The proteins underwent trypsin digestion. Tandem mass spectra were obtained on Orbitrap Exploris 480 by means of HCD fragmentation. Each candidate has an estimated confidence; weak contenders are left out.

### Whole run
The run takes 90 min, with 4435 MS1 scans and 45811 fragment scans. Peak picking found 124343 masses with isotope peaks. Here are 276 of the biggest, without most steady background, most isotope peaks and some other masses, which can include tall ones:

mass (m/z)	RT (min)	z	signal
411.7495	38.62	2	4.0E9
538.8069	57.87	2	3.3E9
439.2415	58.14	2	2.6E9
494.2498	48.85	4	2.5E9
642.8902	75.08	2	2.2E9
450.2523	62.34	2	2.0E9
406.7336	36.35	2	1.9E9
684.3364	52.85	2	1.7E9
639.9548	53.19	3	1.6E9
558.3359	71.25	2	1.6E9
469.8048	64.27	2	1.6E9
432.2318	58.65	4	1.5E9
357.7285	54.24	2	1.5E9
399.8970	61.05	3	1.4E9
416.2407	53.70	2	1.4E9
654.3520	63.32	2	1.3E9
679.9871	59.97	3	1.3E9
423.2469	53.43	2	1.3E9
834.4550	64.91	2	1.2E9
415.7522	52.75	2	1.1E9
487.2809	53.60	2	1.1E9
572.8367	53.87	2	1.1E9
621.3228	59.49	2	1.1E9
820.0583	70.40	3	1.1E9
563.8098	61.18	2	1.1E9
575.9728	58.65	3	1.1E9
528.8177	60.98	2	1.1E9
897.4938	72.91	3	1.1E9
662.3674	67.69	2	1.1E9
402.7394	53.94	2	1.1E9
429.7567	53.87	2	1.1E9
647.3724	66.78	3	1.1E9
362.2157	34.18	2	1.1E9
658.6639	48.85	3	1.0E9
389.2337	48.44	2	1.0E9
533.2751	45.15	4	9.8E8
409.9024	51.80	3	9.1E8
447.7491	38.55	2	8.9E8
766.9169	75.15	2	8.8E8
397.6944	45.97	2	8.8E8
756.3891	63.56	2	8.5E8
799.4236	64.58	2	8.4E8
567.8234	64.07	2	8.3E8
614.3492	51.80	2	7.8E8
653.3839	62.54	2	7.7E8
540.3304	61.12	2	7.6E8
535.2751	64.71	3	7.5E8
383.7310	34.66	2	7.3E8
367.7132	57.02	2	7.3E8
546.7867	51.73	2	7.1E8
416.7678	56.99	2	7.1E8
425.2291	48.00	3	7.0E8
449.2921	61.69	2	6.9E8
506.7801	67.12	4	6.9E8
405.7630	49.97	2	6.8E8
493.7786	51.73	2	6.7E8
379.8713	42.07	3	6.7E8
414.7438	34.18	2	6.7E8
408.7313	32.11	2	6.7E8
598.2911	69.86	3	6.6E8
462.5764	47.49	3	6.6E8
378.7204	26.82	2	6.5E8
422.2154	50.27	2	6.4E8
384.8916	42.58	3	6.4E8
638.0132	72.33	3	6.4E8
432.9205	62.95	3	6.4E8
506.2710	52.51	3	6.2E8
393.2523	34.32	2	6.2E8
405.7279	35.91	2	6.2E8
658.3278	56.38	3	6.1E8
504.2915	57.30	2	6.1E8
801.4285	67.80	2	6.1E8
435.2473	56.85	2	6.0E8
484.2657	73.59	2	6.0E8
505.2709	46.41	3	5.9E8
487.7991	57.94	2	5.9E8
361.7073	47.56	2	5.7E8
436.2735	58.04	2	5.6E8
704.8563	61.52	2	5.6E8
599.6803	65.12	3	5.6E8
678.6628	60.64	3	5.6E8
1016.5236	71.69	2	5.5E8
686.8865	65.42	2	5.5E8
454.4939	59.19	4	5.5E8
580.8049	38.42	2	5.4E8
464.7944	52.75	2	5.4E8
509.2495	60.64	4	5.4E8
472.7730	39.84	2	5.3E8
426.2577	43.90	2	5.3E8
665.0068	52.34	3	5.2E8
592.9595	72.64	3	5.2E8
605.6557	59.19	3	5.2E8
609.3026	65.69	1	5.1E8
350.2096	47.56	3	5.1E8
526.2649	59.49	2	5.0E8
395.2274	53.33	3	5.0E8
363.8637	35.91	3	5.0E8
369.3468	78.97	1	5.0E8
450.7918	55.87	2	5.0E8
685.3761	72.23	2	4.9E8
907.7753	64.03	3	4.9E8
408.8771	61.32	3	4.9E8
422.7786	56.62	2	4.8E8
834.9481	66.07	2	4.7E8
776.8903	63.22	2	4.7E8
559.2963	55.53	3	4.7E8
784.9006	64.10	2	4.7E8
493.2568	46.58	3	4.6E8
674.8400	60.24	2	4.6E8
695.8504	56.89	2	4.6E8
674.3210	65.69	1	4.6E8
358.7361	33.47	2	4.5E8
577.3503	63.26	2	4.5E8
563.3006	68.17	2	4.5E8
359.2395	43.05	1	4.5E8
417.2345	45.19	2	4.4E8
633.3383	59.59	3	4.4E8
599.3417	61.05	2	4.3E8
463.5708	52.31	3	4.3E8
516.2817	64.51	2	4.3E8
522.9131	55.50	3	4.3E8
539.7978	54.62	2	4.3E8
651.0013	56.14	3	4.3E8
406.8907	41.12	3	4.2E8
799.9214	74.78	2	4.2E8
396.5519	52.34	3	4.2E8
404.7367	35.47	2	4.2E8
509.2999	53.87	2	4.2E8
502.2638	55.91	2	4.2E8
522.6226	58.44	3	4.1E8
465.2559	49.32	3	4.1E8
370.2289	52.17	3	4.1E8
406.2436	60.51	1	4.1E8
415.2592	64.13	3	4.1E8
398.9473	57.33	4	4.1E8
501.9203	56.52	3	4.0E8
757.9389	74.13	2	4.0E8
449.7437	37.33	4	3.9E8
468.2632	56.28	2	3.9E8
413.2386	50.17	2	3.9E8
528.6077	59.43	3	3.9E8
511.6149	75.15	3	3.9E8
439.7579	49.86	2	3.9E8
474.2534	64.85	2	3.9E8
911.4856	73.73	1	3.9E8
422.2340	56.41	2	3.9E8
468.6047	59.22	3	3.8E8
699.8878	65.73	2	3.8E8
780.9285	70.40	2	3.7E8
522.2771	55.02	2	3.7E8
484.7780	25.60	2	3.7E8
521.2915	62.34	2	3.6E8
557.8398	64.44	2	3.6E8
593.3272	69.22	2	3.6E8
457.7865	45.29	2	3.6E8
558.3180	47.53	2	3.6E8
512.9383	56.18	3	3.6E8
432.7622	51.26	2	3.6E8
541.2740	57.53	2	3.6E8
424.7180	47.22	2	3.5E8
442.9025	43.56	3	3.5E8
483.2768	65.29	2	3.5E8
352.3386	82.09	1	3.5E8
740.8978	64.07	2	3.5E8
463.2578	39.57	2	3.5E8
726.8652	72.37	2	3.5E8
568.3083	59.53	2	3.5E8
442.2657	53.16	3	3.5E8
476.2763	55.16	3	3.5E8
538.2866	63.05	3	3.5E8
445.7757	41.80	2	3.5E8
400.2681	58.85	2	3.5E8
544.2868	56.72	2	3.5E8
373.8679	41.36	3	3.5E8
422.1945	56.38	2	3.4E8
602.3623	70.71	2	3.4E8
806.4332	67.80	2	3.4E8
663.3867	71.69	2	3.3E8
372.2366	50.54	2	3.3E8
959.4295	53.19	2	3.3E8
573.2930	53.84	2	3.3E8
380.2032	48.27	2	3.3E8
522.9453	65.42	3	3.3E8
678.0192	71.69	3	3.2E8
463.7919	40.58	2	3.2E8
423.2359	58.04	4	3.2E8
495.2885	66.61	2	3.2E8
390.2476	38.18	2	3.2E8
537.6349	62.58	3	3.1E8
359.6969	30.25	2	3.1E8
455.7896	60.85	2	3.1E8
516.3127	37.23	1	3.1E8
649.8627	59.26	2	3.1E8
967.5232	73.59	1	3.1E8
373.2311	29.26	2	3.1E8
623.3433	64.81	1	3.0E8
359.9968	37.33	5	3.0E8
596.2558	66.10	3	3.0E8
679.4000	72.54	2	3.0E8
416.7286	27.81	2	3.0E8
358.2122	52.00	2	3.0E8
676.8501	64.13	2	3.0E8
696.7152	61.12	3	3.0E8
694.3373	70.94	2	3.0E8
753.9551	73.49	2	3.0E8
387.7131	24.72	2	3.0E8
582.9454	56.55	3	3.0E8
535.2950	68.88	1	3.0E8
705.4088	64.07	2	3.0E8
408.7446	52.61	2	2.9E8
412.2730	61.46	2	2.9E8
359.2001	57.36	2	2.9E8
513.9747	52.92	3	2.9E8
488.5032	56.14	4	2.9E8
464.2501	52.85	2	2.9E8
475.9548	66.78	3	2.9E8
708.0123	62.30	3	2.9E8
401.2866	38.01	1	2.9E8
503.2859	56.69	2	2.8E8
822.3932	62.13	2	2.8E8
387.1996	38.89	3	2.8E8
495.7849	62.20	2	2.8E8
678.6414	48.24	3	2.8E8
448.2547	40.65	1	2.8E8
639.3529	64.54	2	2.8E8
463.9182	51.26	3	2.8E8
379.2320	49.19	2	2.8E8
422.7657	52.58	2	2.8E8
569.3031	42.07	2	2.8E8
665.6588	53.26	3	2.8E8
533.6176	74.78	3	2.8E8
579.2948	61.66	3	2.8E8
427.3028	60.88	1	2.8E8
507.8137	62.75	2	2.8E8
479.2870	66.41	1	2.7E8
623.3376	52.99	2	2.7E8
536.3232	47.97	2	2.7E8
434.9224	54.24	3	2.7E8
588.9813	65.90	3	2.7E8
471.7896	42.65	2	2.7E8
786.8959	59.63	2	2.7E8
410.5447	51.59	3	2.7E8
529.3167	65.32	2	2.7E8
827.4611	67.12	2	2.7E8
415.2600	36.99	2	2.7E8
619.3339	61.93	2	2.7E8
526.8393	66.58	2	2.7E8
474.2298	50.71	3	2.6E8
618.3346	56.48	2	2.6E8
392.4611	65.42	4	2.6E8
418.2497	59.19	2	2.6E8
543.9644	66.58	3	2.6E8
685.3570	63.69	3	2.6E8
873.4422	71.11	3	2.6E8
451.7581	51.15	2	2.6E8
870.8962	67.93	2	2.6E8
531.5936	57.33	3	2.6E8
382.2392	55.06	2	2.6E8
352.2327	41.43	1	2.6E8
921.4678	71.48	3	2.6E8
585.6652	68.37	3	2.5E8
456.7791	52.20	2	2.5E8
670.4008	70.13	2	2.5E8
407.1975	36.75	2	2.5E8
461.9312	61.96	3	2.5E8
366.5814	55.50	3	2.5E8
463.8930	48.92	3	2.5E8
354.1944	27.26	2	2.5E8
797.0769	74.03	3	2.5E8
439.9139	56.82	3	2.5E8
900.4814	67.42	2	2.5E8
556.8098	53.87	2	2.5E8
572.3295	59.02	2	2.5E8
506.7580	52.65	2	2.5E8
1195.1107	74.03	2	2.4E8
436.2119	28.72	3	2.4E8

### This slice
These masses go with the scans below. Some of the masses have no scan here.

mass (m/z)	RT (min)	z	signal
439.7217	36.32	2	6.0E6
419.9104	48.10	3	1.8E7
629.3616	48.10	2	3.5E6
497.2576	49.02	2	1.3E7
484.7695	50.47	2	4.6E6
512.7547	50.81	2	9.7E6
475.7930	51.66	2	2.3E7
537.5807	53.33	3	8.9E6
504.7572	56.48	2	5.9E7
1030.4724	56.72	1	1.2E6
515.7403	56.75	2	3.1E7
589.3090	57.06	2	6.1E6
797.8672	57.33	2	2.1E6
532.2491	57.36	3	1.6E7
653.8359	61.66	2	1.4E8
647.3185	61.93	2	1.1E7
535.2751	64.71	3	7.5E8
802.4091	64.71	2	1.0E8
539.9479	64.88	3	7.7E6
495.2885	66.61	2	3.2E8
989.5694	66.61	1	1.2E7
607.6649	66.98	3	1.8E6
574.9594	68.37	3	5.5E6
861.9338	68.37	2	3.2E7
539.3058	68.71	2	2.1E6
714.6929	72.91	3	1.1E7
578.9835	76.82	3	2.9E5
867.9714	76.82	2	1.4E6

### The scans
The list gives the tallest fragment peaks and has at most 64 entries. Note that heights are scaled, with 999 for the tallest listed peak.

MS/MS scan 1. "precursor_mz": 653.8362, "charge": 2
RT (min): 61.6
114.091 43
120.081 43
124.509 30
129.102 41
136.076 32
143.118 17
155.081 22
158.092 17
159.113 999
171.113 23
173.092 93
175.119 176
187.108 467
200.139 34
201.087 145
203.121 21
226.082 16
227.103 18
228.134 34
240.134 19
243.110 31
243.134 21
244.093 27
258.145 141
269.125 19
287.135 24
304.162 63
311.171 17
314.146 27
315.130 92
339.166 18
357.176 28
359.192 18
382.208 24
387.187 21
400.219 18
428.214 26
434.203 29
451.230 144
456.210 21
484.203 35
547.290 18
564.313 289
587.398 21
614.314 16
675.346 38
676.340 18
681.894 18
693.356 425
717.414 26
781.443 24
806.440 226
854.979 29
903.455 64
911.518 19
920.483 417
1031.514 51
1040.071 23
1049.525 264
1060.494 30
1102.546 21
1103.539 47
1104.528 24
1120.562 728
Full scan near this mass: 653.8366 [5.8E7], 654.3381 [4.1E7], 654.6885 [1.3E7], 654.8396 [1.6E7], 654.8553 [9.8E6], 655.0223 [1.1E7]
What each peak is: 120.08 imm(F); 143.12 int(VA-CO); 158.09 y1-NH3; 159.11 a2; 171.11 int(VA); 173.09 int(AE-CO); 175.12 y1; 187.11 b2; 200.14 int(NL-CO); 201.09 int(AE); 226.08 int(EN-H2O); 228.13 int(NL); 240.13 b3-H2O; 243.13 int(LE); 244.09 int(EN); 258.15 b3; 287.14 y2-NH3; 304.16 y2; 315.13 int(AEN); 339.17 int(ENL-H2O); 357.18 int(ENL); 359.19 a4; 387.19 b4; 428.21 int(AENL); 434.20 y3-NH3; 451.23 y3; 484.20 b5-NH3; 547.29 y4-NH3; 564.31 y4; 614.31 b6; 675.35 y5-H2O; 693.36 y5; 806.44 y6; 903.46 y7-NH3; 920.48 y7; 1031.51 y8-H2O; 1049.53 y8; 1102.55 y9-H2O; 1103.54 y9-NH3; 1120.56 y9
Top candidate: SVAENLELFER
Reliability: 99%
Not ruled out: none in contention

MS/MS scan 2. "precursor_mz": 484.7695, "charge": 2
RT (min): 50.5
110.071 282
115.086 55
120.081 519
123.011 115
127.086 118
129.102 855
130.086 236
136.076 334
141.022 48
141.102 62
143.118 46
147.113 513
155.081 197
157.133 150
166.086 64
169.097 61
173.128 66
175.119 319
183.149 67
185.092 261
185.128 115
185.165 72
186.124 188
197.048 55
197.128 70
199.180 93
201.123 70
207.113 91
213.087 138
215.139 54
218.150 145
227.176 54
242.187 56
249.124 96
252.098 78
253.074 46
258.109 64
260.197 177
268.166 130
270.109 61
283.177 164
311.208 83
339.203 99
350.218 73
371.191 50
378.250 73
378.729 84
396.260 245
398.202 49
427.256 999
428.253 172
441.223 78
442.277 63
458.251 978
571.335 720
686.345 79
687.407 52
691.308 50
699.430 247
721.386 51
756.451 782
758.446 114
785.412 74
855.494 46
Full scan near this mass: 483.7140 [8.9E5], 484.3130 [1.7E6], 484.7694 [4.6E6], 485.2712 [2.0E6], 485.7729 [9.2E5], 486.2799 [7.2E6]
What each peak is: 127.09 int(PG-CO); 155.08 int(PG); 175.12 y1; 185.09 a2; 186.12 int(GK); 213.09 b2; 242.19 int(KL); 252.10 b3-H2O; 270.11 b3; 283.18 int(PGK); 350.22 y5^2; 378.73 y6^2; 396.26 int(PGKL); 398.20 b4; 427.26 y7^2; 441.22 y3-NH3; 458.25 y3; 571.34 y4; 699.43 y5; 756.45 y6
Top candidate: DPGKLPWR
Reliability: 99%
Not ruled out: none in contention

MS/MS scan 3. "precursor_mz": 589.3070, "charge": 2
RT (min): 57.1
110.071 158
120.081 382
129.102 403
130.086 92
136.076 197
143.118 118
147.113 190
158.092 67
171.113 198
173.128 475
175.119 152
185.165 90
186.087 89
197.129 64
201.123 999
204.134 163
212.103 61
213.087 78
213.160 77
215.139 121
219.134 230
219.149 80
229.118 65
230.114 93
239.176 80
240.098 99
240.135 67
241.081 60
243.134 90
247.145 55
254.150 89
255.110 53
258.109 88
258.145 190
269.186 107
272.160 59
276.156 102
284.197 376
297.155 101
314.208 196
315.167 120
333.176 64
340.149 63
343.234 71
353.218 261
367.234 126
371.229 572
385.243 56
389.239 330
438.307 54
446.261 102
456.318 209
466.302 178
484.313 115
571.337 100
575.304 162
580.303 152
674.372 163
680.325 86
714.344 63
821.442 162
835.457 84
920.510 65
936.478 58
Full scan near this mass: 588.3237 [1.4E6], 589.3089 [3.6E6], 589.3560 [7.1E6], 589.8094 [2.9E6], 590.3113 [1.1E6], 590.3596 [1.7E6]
What each peak is: 120.08 imm(F); 129.10 y1-H2O; 130.09 y1-NH3; 147.11 y1; 204.13 y2; 230.11 a2; 240.10 b2-H2O; 241.08 b2-NH3; 258.11 b2; 315.17 y3-H2O; 333.18 y3; 340.15 b3-NH3; 446.26 y4; 575.30 y5; 580.30 precursor-H2O^2; 674.37 y6; 714.34 b6-H2O; 821.44 y7; 920.51 y8
Top candidate: QEVFVELEGK
Reliability: 99%
Not ruled out: none in contention

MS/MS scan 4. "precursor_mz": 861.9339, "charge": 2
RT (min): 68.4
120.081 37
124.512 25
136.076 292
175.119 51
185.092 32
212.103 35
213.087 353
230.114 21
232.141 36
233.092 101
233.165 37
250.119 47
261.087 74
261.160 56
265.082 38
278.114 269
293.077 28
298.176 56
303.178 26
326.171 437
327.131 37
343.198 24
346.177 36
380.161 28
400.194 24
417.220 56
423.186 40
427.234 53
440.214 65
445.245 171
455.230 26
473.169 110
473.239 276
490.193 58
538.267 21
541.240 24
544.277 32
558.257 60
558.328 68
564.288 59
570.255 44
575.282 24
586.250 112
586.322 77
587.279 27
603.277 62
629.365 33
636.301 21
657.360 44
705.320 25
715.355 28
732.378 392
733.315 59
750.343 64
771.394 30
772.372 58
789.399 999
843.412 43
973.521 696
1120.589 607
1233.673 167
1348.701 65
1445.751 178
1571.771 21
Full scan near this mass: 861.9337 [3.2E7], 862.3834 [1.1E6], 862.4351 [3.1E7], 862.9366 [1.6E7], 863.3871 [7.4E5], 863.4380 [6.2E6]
What each peak is: 120.08 imm(F); 136.08 imm(Y); 175.12 y1; 185.09 int(PD-CO); 212.10 int(NP); 213.09 int(PD); 232.14 y2; 233.17 int(LF-CO); 250.12 a2; 261.09 b2-NH3; 261.16 int(LF); 278.11 b2; 303.18 y3; 326.17 int(PDL); 327.13 int(NPD); 400.19 y4-NH3; 417.22 y4; 440.21 int(NPDL); 473.17 b4-NH3; 473.24 int(PDLF); 490.19 b4; 564.29 y5; 575.28 a5; 586.25 b5-NH3; 586.32 int(PDLFI); 603.28 b5; 657.36 int(PDLFIA); 715.36 y7-NH3; 732.38 y7; 733.32 b6-NH3; 750.34 b6; 771.39 y15-H2O^2; 772.37 y8-NH3; 789.40 y8; 843.41 y9-NH3; 973.52 y10; 1120.59 y11; 1233.67 y12; 1348.70 y13; 1445.75 y14
Top candidate: YNPDLFIAGPAFNAGR
Reliability: 99%
Not ruled out: none in contention

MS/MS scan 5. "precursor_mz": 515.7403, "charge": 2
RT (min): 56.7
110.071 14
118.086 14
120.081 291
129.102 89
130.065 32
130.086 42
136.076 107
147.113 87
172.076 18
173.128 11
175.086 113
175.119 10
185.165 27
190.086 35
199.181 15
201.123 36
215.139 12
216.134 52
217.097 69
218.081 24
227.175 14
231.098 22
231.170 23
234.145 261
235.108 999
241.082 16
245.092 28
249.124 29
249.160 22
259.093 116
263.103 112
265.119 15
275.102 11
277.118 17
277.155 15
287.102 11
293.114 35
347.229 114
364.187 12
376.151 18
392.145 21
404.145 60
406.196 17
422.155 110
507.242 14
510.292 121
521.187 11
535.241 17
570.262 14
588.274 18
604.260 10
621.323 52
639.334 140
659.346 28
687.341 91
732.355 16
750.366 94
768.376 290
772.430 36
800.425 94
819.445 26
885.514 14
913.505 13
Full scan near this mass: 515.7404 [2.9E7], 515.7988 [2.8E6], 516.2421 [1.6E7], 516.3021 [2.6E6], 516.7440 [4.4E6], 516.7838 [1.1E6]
What each peak is: 120.08 imm(F); 129.10 y1-H2O; 130.09 y1-NH3; 136.08 imm(Y); 147.11 y1; 173.13 int(LS-CO); 201.12 int(LS); 216.13 y2-H2O; 231.10 int(EE-CO); 234.15 y2; 235.11 a2; 241.08 int(EE-H2O); 245.09 b2-H2O; 249.12 int(FE-CO); 249.16 int(YL-CO); 259.09 int(EE); 263.10 b2; 265.12 int(EY-CO); 275.10 int(EY-H2O); 277.12 int(FE); 277.16 int(YL); 293.11 int(EY); 347.23 y3; 364.19 int(YLS); 392.15 b3; 404.15 int(EEY-H2O); 406.20 int(EYL); 422.16 int(EEY); 510.29 y4; 521.19 b4; 535.24 int(EEYL); 621.32 y5-H2O; 639.33 y5; 750.37 y6-H2O; 768.38 y6
Top candidate: DFEEYLSK
Reliability: 99%
Not ruled out: none in contention

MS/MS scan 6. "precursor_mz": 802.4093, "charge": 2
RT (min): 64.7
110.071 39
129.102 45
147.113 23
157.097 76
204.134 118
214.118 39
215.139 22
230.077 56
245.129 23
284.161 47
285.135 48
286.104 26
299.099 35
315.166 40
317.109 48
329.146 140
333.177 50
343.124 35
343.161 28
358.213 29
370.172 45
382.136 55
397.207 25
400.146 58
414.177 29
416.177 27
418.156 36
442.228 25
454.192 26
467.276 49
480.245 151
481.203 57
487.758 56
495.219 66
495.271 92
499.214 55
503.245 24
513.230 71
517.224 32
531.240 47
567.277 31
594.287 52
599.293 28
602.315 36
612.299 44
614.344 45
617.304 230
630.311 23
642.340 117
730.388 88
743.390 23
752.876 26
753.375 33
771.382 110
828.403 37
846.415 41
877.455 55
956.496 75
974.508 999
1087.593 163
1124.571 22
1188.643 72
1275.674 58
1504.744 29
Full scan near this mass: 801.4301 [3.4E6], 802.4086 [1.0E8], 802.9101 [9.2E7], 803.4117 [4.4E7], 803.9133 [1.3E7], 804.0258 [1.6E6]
What each peak is: 110.07 imm(H); 129.10 a2; 147.11 y1; 157.10 b2; 204.13 y2; 214.12 b3; 215.14 int(TL); 230.08 int(GGD); 245.13 int(PF); 285.14 int(HF); 315.17 y3-H2O; 317.11 int(GGDS); 329.15 b4; 333.18 y3; 358.21 int(LPF); 414.18 int(HFE); 416.18 b5; 480.25 y4; 487.76 y8^2; 495.27 int(PFLH); 499.21 b6-H2O; 517.22 b6; 599.29 y5-H2O; 602.32 a7; 612.30 b7-H2O; 617.30 y5; 630.31 b7; 642.34 int(PFLHF); 730.39 y6; 752.88 y14^2; 753.38 y14^2 M+1; 771.38 int(PFLHFE); 877.46 y7; 956.50 y8-H2O; 974.51 y8; 1087.59 y9; 1124.57 b11; 1188.64 y10; 1275.67 y11; 1504.74 y14
Top candidate: VGGDSTLPFLHFEGK
Reliability: 99%
Not ruled out: none in contention

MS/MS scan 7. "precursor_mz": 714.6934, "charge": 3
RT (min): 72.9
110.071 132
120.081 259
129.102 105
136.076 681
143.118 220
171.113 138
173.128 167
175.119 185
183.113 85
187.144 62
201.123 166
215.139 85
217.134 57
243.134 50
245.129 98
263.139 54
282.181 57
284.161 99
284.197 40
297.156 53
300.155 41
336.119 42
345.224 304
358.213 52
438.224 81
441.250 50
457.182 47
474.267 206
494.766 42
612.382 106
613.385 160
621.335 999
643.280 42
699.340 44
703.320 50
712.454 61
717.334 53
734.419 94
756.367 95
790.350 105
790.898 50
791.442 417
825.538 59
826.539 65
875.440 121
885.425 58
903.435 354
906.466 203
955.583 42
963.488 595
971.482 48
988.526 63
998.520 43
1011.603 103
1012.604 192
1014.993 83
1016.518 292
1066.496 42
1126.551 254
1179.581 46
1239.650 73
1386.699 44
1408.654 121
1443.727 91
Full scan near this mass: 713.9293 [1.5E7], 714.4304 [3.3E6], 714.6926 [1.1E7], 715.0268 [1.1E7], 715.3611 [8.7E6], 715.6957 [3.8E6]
What each peak is: 110.07 imm(H); 120.08 imm(F); 136.08 imm(Y); 143.12 int(GI-CO); 171.11 int(GI); 173.13 a2; 175.12 y1; 183.11 b2-H2O; 201.12 b2; 282.18 b3-H2O; 300.16 int(EGI); 336.12 int(YGD); 345.22 y3; 457.18 int(FDHG); 474.27 y4; 621.34 y5; 699.34 b6; 734.42 y6; 756.37 b7; 790.90 y14^2; 791.44 y7; 875.44 a8; 885.43 b8-H2O; 903.44 b8; 906.47 y8; 963.49 y9; 971.48 y17^2; 988.53 a9; 1014.99 y18^2; 1016.52 b9; 1126.55 y10; 1179.58 b10; 1386.70 y12; 1408.65 b13; 1443.73 y13
Top candidate: ISVFDHGFLYGDGIFEGIR
Reliability: 99%
Not ruled out: none in contention

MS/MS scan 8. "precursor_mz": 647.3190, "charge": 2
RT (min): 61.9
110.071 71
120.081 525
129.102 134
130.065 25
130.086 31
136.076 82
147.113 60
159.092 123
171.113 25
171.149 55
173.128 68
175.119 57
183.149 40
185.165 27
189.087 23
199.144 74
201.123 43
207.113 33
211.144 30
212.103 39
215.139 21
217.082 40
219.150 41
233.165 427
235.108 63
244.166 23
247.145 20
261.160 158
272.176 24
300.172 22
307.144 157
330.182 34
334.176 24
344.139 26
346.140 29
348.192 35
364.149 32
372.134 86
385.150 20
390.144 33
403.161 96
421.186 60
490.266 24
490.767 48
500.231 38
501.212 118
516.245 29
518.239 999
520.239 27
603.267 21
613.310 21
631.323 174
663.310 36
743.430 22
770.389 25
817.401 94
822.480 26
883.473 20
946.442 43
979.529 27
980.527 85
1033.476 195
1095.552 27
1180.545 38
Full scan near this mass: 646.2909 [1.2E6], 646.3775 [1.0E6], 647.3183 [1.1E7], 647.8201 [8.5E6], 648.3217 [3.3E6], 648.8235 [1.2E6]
What each peak is: 120.08 imm(F); 129.10 y1-H2O; 130.09 y1-NH3; 147.11 y1; 159.09 imm(W); 183.15 int(LP-CO); 189.09 int(SE-CO); 207.11 int(FS-CO); 211.14 int(LP); 212.10 int(PN); 217.08 int(SE); 233.17 a2; 235.11 int(FS); 261.16 b2; 272.18 int(WL-CO); 300.17 int(WL); 307.14 y2; 330.18 b3-H2O; 346.14 int(FSE-H2O); 348.19 b3; 364.15 int(FSE); 372.13 int(PNC[Carbamidomethyl]); 385.15 int(SEW-H2O); 403.16 int(SEW); 421.19 y3; 500.23 y4-H2O; 501.21 y4-NH3; 516.25 int(SEWL); 518.24 y4; 631.32 y5; 663.31 b5; 817.40 y6; 946.44 y7; 1033.48 y8; 1180.55 y9
Top candidate: IFSEWLPNC[Carbamidomethyl]K
Reliability: 99%
Not ruled out: none in contention

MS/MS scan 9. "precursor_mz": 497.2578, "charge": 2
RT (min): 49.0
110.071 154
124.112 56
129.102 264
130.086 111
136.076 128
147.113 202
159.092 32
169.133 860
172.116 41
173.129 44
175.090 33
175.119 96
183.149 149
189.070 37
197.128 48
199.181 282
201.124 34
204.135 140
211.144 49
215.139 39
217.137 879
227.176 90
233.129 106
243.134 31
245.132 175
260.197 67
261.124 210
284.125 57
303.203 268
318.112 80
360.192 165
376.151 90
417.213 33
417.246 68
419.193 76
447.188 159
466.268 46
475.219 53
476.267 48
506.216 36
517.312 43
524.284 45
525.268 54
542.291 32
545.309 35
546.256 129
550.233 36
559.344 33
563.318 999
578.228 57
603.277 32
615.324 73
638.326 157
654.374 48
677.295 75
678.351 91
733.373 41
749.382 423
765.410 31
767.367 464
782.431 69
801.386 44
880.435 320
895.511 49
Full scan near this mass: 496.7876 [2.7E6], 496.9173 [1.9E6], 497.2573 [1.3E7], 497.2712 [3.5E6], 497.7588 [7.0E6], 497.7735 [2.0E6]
What each peak is: 129.10 y1-H2O; 130.09 y1-NH3; 136.08 imm(Y); 147.11 y1; 204.14 y2; 217.14 a2; 233.13 int(PY-CO); 245.13 b2; 261.12 int(PY); 284.13 int(ADP); 303.20 y3; 318.11 int(MAD); 360.19 int(PYV); 376.15 int(DPY); 417.21 int(PYVG); 447.19 int(ADPY); 466.27 y4; 475.22 int(DPYV); 563.32 y5; 678.35 y6; 749.38 y7; 880.44 y8
Top candidate: IMADPYVGK
Reliability: 99%
Not ruled out: none in contention

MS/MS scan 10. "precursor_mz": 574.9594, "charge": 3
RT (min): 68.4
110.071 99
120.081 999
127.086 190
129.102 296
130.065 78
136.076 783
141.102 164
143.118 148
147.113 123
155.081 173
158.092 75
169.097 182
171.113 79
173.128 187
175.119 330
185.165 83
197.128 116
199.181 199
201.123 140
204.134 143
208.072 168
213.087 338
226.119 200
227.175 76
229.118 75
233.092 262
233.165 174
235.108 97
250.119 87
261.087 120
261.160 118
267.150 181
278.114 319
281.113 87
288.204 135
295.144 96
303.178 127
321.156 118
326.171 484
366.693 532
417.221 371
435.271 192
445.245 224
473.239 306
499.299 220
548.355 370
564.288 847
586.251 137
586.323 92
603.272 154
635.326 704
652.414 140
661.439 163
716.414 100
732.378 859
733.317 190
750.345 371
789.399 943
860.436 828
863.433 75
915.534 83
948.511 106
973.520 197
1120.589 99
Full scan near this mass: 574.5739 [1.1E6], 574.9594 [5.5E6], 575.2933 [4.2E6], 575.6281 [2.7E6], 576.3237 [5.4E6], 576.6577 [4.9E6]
The same neutral mass as scan 4, at another charge and at about the same time. Shared peaks include that scan's y1, y3, y4, y5, y7, y8, y10 and y11.
What each peak is: 120.08 imm(F); 127.09 int(GP-CO); 136.08 imm(Y); 141.10 int(PA-CO); 155.08 int(GP); 158.09 y1-NH3; 169.10 int(PA); 175.12 y1; 201.12 int(DL-CO); 213.09 int(PD); 226.12 int(AGP); 229.12 int(DL); 233.17 int(LF-CO); 250.12 a2; 261.09 b2-NH3; 261.16 int(LF); 278.11 b2; 303.18 y3; 326.17 int(PDL); 366.69 y7^2; 417.22 y4; 473.24 int(PDLF); 564.29 y5; 586.25 b5-NH3; 586.32 int(PDLFI); 603.27 b5; 635.33 y6; 732.38 y7; 733.32 b6-NH3; 750.35 b6; 789.40 y8; 860.44 y9; 863.43 b7; 973.52 y10; 1120.59 y11
Top candidate: YNPDLFIAGPAFNAGR
Reliability: 99%
Not ruled out: none in contention

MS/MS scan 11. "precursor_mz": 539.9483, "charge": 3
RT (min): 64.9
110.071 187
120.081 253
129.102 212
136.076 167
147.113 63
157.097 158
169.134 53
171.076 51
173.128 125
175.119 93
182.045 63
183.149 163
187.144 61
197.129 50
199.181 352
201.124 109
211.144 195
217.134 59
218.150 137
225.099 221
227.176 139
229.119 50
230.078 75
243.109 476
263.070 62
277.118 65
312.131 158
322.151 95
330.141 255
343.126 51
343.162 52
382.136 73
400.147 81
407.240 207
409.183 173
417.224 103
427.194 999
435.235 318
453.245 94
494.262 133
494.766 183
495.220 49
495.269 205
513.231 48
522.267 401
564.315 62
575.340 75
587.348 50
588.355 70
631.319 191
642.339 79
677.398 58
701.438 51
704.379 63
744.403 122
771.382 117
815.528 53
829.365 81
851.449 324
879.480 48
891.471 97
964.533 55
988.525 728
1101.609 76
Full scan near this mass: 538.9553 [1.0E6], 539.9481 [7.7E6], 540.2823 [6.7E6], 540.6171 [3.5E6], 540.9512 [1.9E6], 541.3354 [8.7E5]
What each peak is: -
Top candidate: unidentified

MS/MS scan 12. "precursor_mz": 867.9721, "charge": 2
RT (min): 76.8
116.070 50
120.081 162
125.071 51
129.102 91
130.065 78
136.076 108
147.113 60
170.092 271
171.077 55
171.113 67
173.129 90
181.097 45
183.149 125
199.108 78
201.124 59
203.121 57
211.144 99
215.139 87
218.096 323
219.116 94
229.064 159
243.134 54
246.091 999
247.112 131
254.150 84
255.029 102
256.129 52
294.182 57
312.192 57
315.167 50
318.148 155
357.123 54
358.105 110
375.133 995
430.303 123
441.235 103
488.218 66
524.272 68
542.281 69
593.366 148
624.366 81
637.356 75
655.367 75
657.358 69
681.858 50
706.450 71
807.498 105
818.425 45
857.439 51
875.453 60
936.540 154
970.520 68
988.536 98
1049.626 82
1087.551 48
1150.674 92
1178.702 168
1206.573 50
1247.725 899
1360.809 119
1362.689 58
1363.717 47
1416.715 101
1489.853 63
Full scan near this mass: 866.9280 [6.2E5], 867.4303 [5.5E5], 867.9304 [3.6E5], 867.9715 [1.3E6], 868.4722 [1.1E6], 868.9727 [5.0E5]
What each peak is: 129.10 y1-H2O; 136.08 imm(Y); 147.11 y1; 171.11 int(GL); 181.10 int(PT-H2O); 183.15 int(LP-CO); 199.11 int(PT); 211.14 int(LP); 215.14 int(TI); 218.10 a2; 229.06 b2-NH3; 243.13 int(EL); 246.09 b2; 294.18 int(LPT-H2O); 312.19 int(LPT); 357.12 b3-H2O; 358.11 b3-NH3; 375.13 b3; 430.30 y4; 441.24 int(ELPT); 488.22 b4; 542.28 int(PTIET); 593.37 y5; 624.37 y11^2; 655.37 int(PTIETL); 706.45 y6; 807.50 y7; 936.54 y8; 1049.63 y9; 1150.67 y10; 1247.73 y11; 1360.81 y12; 1489.85 y13
Top candidate: NMELPTIETLYGLIK
Reliability: 99%
Not ruled out: none in contention

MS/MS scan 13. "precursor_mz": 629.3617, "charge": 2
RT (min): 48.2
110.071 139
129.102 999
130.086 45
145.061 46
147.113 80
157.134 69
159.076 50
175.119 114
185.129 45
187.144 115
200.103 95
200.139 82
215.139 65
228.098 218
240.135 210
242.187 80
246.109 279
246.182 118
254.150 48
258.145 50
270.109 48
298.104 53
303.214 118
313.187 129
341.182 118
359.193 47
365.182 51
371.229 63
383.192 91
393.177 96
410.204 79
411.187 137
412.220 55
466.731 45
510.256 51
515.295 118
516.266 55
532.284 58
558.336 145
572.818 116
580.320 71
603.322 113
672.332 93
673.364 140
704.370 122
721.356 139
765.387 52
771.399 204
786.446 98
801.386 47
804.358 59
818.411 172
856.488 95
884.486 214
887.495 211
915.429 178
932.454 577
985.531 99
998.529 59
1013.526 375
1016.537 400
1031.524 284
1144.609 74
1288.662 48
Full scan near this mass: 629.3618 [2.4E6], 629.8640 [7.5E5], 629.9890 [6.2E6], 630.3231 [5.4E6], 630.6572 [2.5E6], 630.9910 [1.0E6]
What each peak is: 175.12 y1; 242.19 b2; 371.23 b3; 558.34 y6; 572.82 y11^2; 673.36 y7; 786.45 y8; 887.50 y9; 998.53 y10-H2O; 1016.54 y10
Top candidate: LKETLDAGLAAR
Reliability: 99%
Not ruled out: none in contention

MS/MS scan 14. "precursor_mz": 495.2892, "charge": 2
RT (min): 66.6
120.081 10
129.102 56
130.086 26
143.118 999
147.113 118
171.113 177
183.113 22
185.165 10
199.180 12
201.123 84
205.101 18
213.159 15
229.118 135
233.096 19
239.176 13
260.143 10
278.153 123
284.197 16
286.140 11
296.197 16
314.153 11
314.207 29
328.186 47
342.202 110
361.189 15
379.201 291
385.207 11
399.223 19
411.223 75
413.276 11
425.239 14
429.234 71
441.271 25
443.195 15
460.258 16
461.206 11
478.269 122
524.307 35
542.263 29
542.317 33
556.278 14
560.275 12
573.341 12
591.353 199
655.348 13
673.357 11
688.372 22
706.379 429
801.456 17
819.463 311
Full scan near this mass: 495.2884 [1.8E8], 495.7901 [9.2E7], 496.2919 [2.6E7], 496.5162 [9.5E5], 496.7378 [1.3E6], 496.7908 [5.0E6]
What each peak is: 129.10 y1-H2O; 130.09 y1-NH3; 143.12 a2; 147.11 y1; 171.11 b2; 183.11 int(VT-H2O); 185.17 int(LV-CO); 201.12 int(VT); 205.10 int(TM-CO); 213.16 int(LV); 229.12 int(ID); 233.10 int(TM); 260.14 y2-H2O; 278.15 y2; 284.20 b3; 296.20 int(LVT-H2O); 314.21 int(LVT); 328.19 int(DLV); 342.20 int(IID); 361.19 y3-H2O; 379.20 y3; 399.22 b4; 429.23 int(DLVT); 441.27 int(IDLV); 460.26 y4-H2O; 478.27 y4; 573.34 y5-H2O; 591.35 y5; 688.37 y6-H2O; 706.38 y6; 801.46 y7-H2O; 819.46 y7
Top candidate: GIIDLVTMK
Reliability: 99%
Not ruled out: none in contention

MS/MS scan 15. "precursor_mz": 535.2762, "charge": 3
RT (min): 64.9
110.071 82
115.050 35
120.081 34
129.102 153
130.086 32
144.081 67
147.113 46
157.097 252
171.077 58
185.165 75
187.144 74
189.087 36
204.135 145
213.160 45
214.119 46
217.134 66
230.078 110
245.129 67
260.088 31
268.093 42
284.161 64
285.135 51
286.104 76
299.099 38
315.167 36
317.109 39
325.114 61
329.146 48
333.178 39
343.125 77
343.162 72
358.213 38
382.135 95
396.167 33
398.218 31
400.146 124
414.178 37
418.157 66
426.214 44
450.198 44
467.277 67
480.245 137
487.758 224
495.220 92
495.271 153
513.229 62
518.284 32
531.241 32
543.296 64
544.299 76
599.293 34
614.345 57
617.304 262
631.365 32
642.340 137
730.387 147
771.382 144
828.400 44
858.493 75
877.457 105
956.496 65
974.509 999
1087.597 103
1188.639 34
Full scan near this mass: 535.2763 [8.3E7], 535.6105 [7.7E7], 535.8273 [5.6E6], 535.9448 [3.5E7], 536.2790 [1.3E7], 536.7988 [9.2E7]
Same neutral mass as scan 6, at another charge and at about the same time. Shared peaks include scan 6's y4, y5, y6, y7, y8, y8^2, y9 and y10.
What each peak is: 110.07 imm(H); 115.05 int(GG); 120.08 imm(F); 129.10 a2; 130.09 y1-NH3; 147.11 y1; 157.10 b2; 171.08 int(ST-H2O); 189.09 int(ST); 204.14 y2; 214.12 b3; 217.13 int(PF-CO); 230.08 int(GGD); 245.13 int(PF); 260.09 int(GDS); 285.14 int(HF); 315.17 y3-H2O; 317.11 int(GGDS); 329.15 b4; 333.18 y3; 358.21 int(LPF); 396.17 int(HFE-H2O); 398.22 int(FLH); 414.18 int(HFE); 480.25 y4; 487.76 y8^2; 495.27 int(PFLH); 544.30 y9^2; 599.29 y5-H2O; 617.30 y5; 642.34 int(PFLHF); 730.39 y6; 771.38 int(PFLHFE); 877.46 y7; 956.50 y8-H2O; 974.51 y8; 1087.60 y9; 1188.64 y10
Top candidate: VGGDSTLPFLHFEGK
Reliability: 99%
Not ruled out: none in contention

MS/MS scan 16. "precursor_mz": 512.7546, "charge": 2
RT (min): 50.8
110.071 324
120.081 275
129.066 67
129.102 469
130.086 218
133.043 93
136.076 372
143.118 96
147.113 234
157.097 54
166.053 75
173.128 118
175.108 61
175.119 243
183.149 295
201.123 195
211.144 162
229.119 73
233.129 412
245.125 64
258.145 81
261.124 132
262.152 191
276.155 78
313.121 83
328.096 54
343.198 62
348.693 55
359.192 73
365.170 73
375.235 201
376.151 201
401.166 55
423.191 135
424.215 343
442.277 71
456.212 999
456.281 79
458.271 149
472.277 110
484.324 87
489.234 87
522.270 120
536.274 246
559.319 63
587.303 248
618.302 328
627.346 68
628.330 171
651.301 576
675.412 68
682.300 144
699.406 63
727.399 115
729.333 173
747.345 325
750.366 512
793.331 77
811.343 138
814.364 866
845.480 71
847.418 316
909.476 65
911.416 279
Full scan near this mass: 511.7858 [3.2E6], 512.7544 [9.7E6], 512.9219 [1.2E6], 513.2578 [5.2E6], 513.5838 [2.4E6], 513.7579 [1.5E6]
What each peak is: 129.10 y1-H2O; 130.09 y1-NH3; 136.08 imm(Y); 147.11 y1; 183.15 a2; 211.14 b2; 258.15 y2-H2O; 276.16 y2; 359.19 y3-CH4SO; 376.15 int(PYD); 423.19 y3; 424.22 y7-CH4SO^2; 456.21 y7^2; 472.28 y4-CH4SO; 489.23 b4; 536.27 y4; 587.30 y5-CH4SO; 651.30 y5; 750.37 y6-CH4SO; 814.36 y6; 847.42 y7-CH4SO; 911.42 y7
Top candidate: LPYDLM[Oxidation]EK
Reliability: 99%
Not ruled out: none in contention

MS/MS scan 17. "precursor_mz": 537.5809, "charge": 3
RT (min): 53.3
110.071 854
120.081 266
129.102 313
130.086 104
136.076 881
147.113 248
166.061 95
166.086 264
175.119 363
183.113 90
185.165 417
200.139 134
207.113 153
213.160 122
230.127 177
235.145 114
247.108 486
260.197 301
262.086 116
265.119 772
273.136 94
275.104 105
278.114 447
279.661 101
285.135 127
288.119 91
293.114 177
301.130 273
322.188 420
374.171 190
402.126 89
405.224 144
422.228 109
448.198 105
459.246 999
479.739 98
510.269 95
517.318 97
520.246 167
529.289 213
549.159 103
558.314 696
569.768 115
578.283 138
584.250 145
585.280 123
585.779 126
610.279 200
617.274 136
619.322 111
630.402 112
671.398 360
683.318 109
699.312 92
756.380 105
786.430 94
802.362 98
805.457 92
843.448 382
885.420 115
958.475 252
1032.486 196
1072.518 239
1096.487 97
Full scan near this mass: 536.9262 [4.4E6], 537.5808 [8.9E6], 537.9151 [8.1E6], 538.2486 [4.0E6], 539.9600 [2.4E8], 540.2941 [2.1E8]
What each peak is: 110.07 imm(H); 120.08 imm(F); 136.08 imm(Y); 175.12 y1; 185.17 int(IV-CO); 213.16 int(IV); 230.13 y3^2; 262.09 int(M[Oxidation]N); 265.12 a2; 275.10 b2-H2O; 279.66 y4^2; 285.14 int(HF); 293.11 b2; 322.19 y2; 374.17 b3-H2O; 402.13 int(NDGD); 422.23 y7^2; 459.25 y3; 479.74 y8^2; 558.31 y4; 578.28 y10-CH4SO^2; 610.28 y10^2; 671.40 y5; 786.43 y6; 843.45 y7; 958.48 y8; 1072.52 y9
Top candidate: EYVM[Oxidation]NDGDIVHFR
Reliability: 99%
Not ruled out: none in contention

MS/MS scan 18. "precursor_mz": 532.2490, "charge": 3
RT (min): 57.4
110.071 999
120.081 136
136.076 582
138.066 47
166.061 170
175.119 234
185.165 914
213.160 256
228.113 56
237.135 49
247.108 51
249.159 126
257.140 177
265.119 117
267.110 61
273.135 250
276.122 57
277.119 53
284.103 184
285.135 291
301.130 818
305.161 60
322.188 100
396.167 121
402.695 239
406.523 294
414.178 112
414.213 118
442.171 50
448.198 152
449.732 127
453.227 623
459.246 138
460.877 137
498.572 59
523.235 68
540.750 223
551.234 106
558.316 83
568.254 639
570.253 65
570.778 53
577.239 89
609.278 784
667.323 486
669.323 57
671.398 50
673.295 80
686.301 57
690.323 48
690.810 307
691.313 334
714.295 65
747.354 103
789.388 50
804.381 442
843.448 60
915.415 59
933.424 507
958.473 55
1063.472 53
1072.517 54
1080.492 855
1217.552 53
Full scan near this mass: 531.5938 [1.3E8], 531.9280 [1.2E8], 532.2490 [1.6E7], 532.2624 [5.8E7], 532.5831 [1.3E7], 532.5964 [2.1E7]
Compared with scan 17, the neutral mass is about 16.00 Da lighter. Recurring here: that scan's y1, y2, y3, y4, y5, y7, y8 and y9.
What each peak is: 110.07 imm(H); 120.08 imm(F); 136.08 imm(Y); 175.12 y1; 265.12 a2; 305.16 y2-NH3; 322.19 y2; 459.25 y3; 558.32 y4; 671.40 y5; 843.45 y7; 958.47 y8; 1072.52 y9
Top candidate: EYVMNDGDIVHFR
Reliability: 99%
Not ruled out: none in contention
Further peaks fit a co-eluting peptide: VLYHFEHVDMFR [z=3] - 213.16 b2; 453.23 y3; 568.25 y4; 667.32 y5; 789.39 b6; 804.38 y6; 933.42 y7; 1080.49 y8; 1217.55 y9

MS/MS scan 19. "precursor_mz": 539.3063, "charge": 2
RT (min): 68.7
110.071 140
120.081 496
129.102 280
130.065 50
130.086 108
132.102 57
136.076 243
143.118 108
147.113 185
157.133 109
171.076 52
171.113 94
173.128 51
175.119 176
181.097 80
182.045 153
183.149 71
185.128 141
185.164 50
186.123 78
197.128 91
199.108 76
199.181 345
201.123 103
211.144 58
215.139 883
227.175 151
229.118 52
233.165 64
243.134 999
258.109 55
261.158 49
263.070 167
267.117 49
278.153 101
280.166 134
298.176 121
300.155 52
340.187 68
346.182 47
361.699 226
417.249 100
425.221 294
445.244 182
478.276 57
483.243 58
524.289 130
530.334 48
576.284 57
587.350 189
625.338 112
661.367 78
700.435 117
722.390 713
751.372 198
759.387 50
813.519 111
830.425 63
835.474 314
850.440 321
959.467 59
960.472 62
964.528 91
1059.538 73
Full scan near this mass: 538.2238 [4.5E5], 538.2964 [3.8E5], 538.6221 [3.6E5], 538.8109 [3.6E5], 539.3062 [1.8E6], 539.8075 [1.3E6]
What each peak is: 120.08 imm(F); 129.10 y1-H2O; 130.09 y1-NH3; 147.11 y1; 171.11 int(PT-CO); 173.13 int(TV-CO); 181.10 int(PT-H2O); 183.15 int(LP-CO); 199.11 int(PT); 201.12 int(TV); 211.14 int(LP); 215.14 a2; 243.13 b2; 278.15 y2; 280.17 int(PTV-H2O); 298.18 int(PTV); 340.19 int(ELP); 361.70 y6^2; 425.22 y3; 445.24 int(PTVF); 524.29 y4; 576.28 int(PTVFM); 625.34 y5; 722.39 y6; 835.47 y7
Top candidate: LELPTVFMK
Reliability: 99%
Not ruled out: none in contention

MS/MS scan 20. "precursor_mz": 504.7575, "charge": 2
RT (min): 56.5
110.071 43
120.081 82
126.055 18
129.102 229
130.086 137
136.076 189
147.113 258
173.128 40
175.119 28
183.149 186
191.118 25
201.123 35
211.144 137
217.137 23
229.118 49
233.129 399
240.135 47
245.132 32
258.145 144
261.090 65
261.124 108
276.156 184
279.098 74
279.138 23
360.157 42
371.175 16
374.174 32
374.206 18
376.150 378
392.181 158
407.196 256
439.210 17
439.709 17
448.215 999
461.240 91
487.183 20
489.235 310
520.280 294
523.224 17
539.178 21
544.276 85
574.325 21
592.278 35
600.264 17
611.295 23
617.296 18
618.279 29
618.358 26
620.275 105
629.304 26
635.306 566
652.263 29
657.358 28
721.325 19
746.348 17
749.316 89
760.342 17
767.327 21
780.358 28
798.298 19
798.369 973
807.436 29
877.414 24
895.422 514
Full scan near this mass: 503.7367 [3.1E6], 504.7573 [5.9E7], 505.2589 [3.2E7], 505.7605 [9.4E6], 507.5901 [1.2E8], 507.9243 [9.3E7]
Compared with scan 16, the neutral mass is about 15.99 Da lighter. Shared peaks include that scan's b2, b4, y1 and y2. Shifted by that mass: that scan's y3 to 407.20, y4 to 520.28, y5 to 635.31, y6 to 798.37, y7 to 895.42.
What each peak is: 129.10 y1-H2O; 130.09 y1-NH3; 136.08 imm(Y); 147.11 y1; 183.15 a2; 201.12 int(DL-CO); 211.14 b2; 217.14 int(LM-CO); 229.12 int(DL); 233.13 int(PY-CO); 245.13 int(LM); 258.15 y2-H2O; 261.09 int(ME); 261.12 int(PY); 276.16 y2; 279.10 int(YD); 360.16 int(DLM); 374.17 int(LME); 374.21 b3; 376.15 int(PYD); 392.18 int(YDL); 407.20 y3; 439.21 y7-H2O^2; 439.71 y7-H2O^2 M+1; 448.22 y7^2; 461.24 a4; 489.24 b4; 520.28 y4; 523.22 int(YDLM); 617.30 y5-H2O; 618.28 y5-NH3; 620.28 int(PYDLM); 635.31 y5; 749.32 int(PYDLME); 780.36 y6-H2O; 798.37 y6; 877.41 y7-H2O; 895.42 y7
Top candidate: LPYDLMEK
Reliability: 99%
Not ruled out: none in contention

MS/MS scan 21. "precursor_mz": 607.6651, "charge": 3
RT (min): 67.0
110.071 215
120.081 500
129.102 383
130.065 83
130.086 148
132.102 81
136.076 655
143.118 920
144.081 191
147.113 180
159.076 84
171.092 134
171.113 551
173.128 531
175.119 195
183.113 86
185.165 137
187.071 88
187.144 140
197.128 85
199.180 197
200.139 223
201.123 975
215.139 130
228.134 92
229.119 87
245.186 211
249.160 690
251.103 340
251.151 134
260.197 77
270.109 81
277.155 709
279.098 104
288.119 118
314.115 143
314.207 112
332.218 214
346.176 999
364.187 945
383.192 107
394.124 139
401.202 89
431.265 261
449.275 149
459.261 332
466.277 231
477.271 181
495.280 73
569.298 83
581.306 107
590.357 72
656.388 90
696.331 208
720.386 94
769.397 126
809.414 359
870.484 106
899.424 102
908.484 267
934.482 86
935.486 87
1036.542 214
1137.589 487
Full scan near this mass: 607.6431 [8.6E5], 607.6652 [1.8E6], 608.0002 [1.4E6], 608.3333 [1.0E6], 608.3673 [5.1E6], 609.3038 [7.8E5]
What each peak is: 129.10 y1-H2O; 130.09 y1-NH3; 136.08 imm(Y); 143.12 a2; 147.11 y1; 171.11 b2; 270.11 int(GET-H2O); 288.12 int(GET); 394.12 int(DDY); 401.20 int(LGET); 466.28 y3; 569.30 y9^2; 581.31 y4; 696.33 y5; 769.40 y13^2; 809.41 y6; 908.48 y7; 1036.54 y8; 1137.59 y9
Top candidate: AVLGETITQVIDDYRK
Reliability: 99%
Not ruled out: none in contention

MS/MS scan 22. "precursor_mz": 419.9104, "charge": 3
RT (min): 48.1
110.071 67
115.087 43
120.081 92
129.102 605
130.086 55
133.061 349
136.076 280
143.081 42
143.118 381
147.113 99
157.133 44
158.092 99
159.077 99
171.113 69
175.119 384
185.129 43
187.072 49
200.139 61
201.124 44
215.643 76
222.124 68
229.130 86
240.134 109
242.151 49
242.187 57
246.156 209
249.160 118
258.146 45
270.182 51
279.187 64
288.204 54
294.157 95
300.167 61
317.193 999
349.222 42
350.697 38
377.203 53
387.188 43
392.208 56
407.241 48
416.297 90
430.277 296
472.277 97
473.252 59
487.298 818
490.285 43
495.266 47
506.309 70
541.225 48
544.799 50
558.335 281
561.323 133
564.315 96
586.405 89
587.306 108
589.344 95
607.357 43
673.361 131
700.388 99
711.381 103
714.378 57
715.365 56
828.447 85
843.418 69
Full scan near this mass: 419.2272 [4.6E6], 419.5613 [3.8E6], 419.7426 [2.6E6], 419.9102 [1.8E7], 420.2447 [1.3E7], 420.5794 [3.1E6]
The same neutral mass as scan 13, at another charge and at about the same time. The peaks in common include that scan's b2, y1, y6 and y7.
What each peak is: 115.09 int(AA-CO); 143.08 int(AA); 143.12 int(GL-CO); 157.13 int(LA-CO); 158.09 y1-NH3; 159.08 int(DA-CO); 171.11 int(GL); 175.12 y1; 185.13 int(LA); 187.07 int(DA); 215.64 y4^2; 229.13 y2-NH3; 240.13 int(KE-H2O); 242.15 int(AGL); 242.19 b2; 246.16 y2; 258.15 int(KE); 300.17 y3-NH3; 317.19 y3; 350.70 b6^2; 430.28 y4; 472.28 b4; 487.30 y5; 558.34 y6; 673.36 y7; 700.39 b6; 828.45 b8
Top candidate: LKETLDAGLAAR
Reliability: 95%
Not ruled out: none in contention

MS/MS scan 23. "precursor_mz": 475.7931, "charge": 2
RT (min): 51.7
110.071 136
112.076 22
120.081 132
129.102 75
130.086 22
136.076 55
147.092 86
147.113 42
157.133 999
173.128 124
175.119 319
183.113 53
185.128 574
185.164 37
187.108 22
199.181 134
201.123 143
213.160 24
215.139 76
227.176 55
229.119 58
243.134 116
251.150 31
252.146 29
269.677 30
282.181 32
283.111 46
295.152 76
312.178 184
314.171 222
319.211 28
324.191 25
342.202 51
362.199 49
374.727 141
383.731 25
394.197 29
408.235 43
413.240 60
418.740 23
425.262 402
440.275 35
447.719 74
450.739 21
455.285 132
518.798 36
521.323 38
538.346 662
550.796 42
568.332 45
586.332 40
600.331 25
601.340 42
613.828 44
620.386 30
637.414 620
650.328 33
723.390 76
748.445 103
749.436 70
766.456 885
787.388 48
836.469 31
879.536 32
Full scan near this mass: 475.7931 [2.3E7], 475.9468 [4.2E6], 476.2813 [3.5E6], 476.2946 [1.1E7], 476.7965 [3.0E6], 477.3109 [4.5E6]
What each peak is: 110.07 imm(H); 157.13 a2; 175.12 y1; 185.13 b2; 185.16 int(VI-CO); 199.18 int(IL-CO); 201.12 int(EV-CO); 213.16 int(VI); 215.14 int(LE-CO); 227.18 int(IL); 229.12 int(EV); 243.13 int(LE); 251.15 int(LH); 269.68 y4^2; 295.15 y2-NH3; 312.18 y2; 314.17 b3; 319.21 y5^2; 324.19 int(LEV-H2O); 342.20 int(LEV); 374.73 y6-H2O^2; 383.73 y6^2; 408.24 y3-NH3; 413.24 b4; 425.26 y3; 440.28 y7^2; 455.29 int(LEVI); 521.32 y4-NH3; 538.35 y4; 620.39 y5-NH3; 637.41 y5; 748.45 y6-H2O; 749.44 y6-NH3; 766.46 y6; 879.54 y7
Top candidate: ALEVILHR
Reliability: 99%
Not ruled out: none in contention

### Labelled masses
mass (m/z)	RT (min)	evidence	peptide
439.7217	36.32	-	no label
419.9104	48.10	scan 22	LKETLDAGLAAR
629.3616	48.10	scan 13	LKETLDAGLAAR
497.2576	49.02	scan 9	IMADPYVGK
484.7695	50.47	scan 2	DPGKLPWR
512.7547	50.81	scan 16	LPYDLM[Oxidation]EK
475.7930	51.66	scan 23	ALEVILHR
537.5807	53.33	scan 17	EYVM[Oxidation]NDGDIVHFR
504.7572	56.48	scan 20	LPYDLMEK
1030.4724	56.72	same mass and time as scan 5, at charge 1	DFEEYLSK
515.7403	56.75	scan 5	DFEEYLSK
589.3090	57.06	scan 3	QEVFVELEGK
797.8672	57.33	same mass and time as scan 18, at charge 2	EYVMNDGDIVHFR
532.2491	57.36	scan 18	EYVMNDGDIVHFR
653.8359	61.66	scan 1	SVAENLELFER
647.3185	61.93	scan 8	IFSEWLPNC[Carbamidomethyl]K
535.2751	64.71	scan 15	VGGDSTLPFLHFEGK
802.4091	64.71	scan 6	VGGDSTLPFLHFEGK
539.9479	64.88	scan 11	no label
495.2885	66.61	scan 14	GIIDLVTMK
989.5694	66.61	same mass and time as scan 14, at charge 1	GIIDLVTMK
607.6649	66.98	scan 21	AVLGETITQVIDDYRK
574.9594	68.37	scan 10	YNPDLFIAGPAFNAGR
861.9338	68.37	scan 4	YNPDLFIAGPAFNAGR
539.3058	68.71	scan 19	LELPTVFMK
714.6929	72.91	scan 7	ISVFDHGFLYGDGIFEGIR
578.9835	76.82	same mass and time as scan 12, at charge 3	NMELPTIETLYGLIK
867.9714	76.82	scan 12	NMELPTIETLYGLIK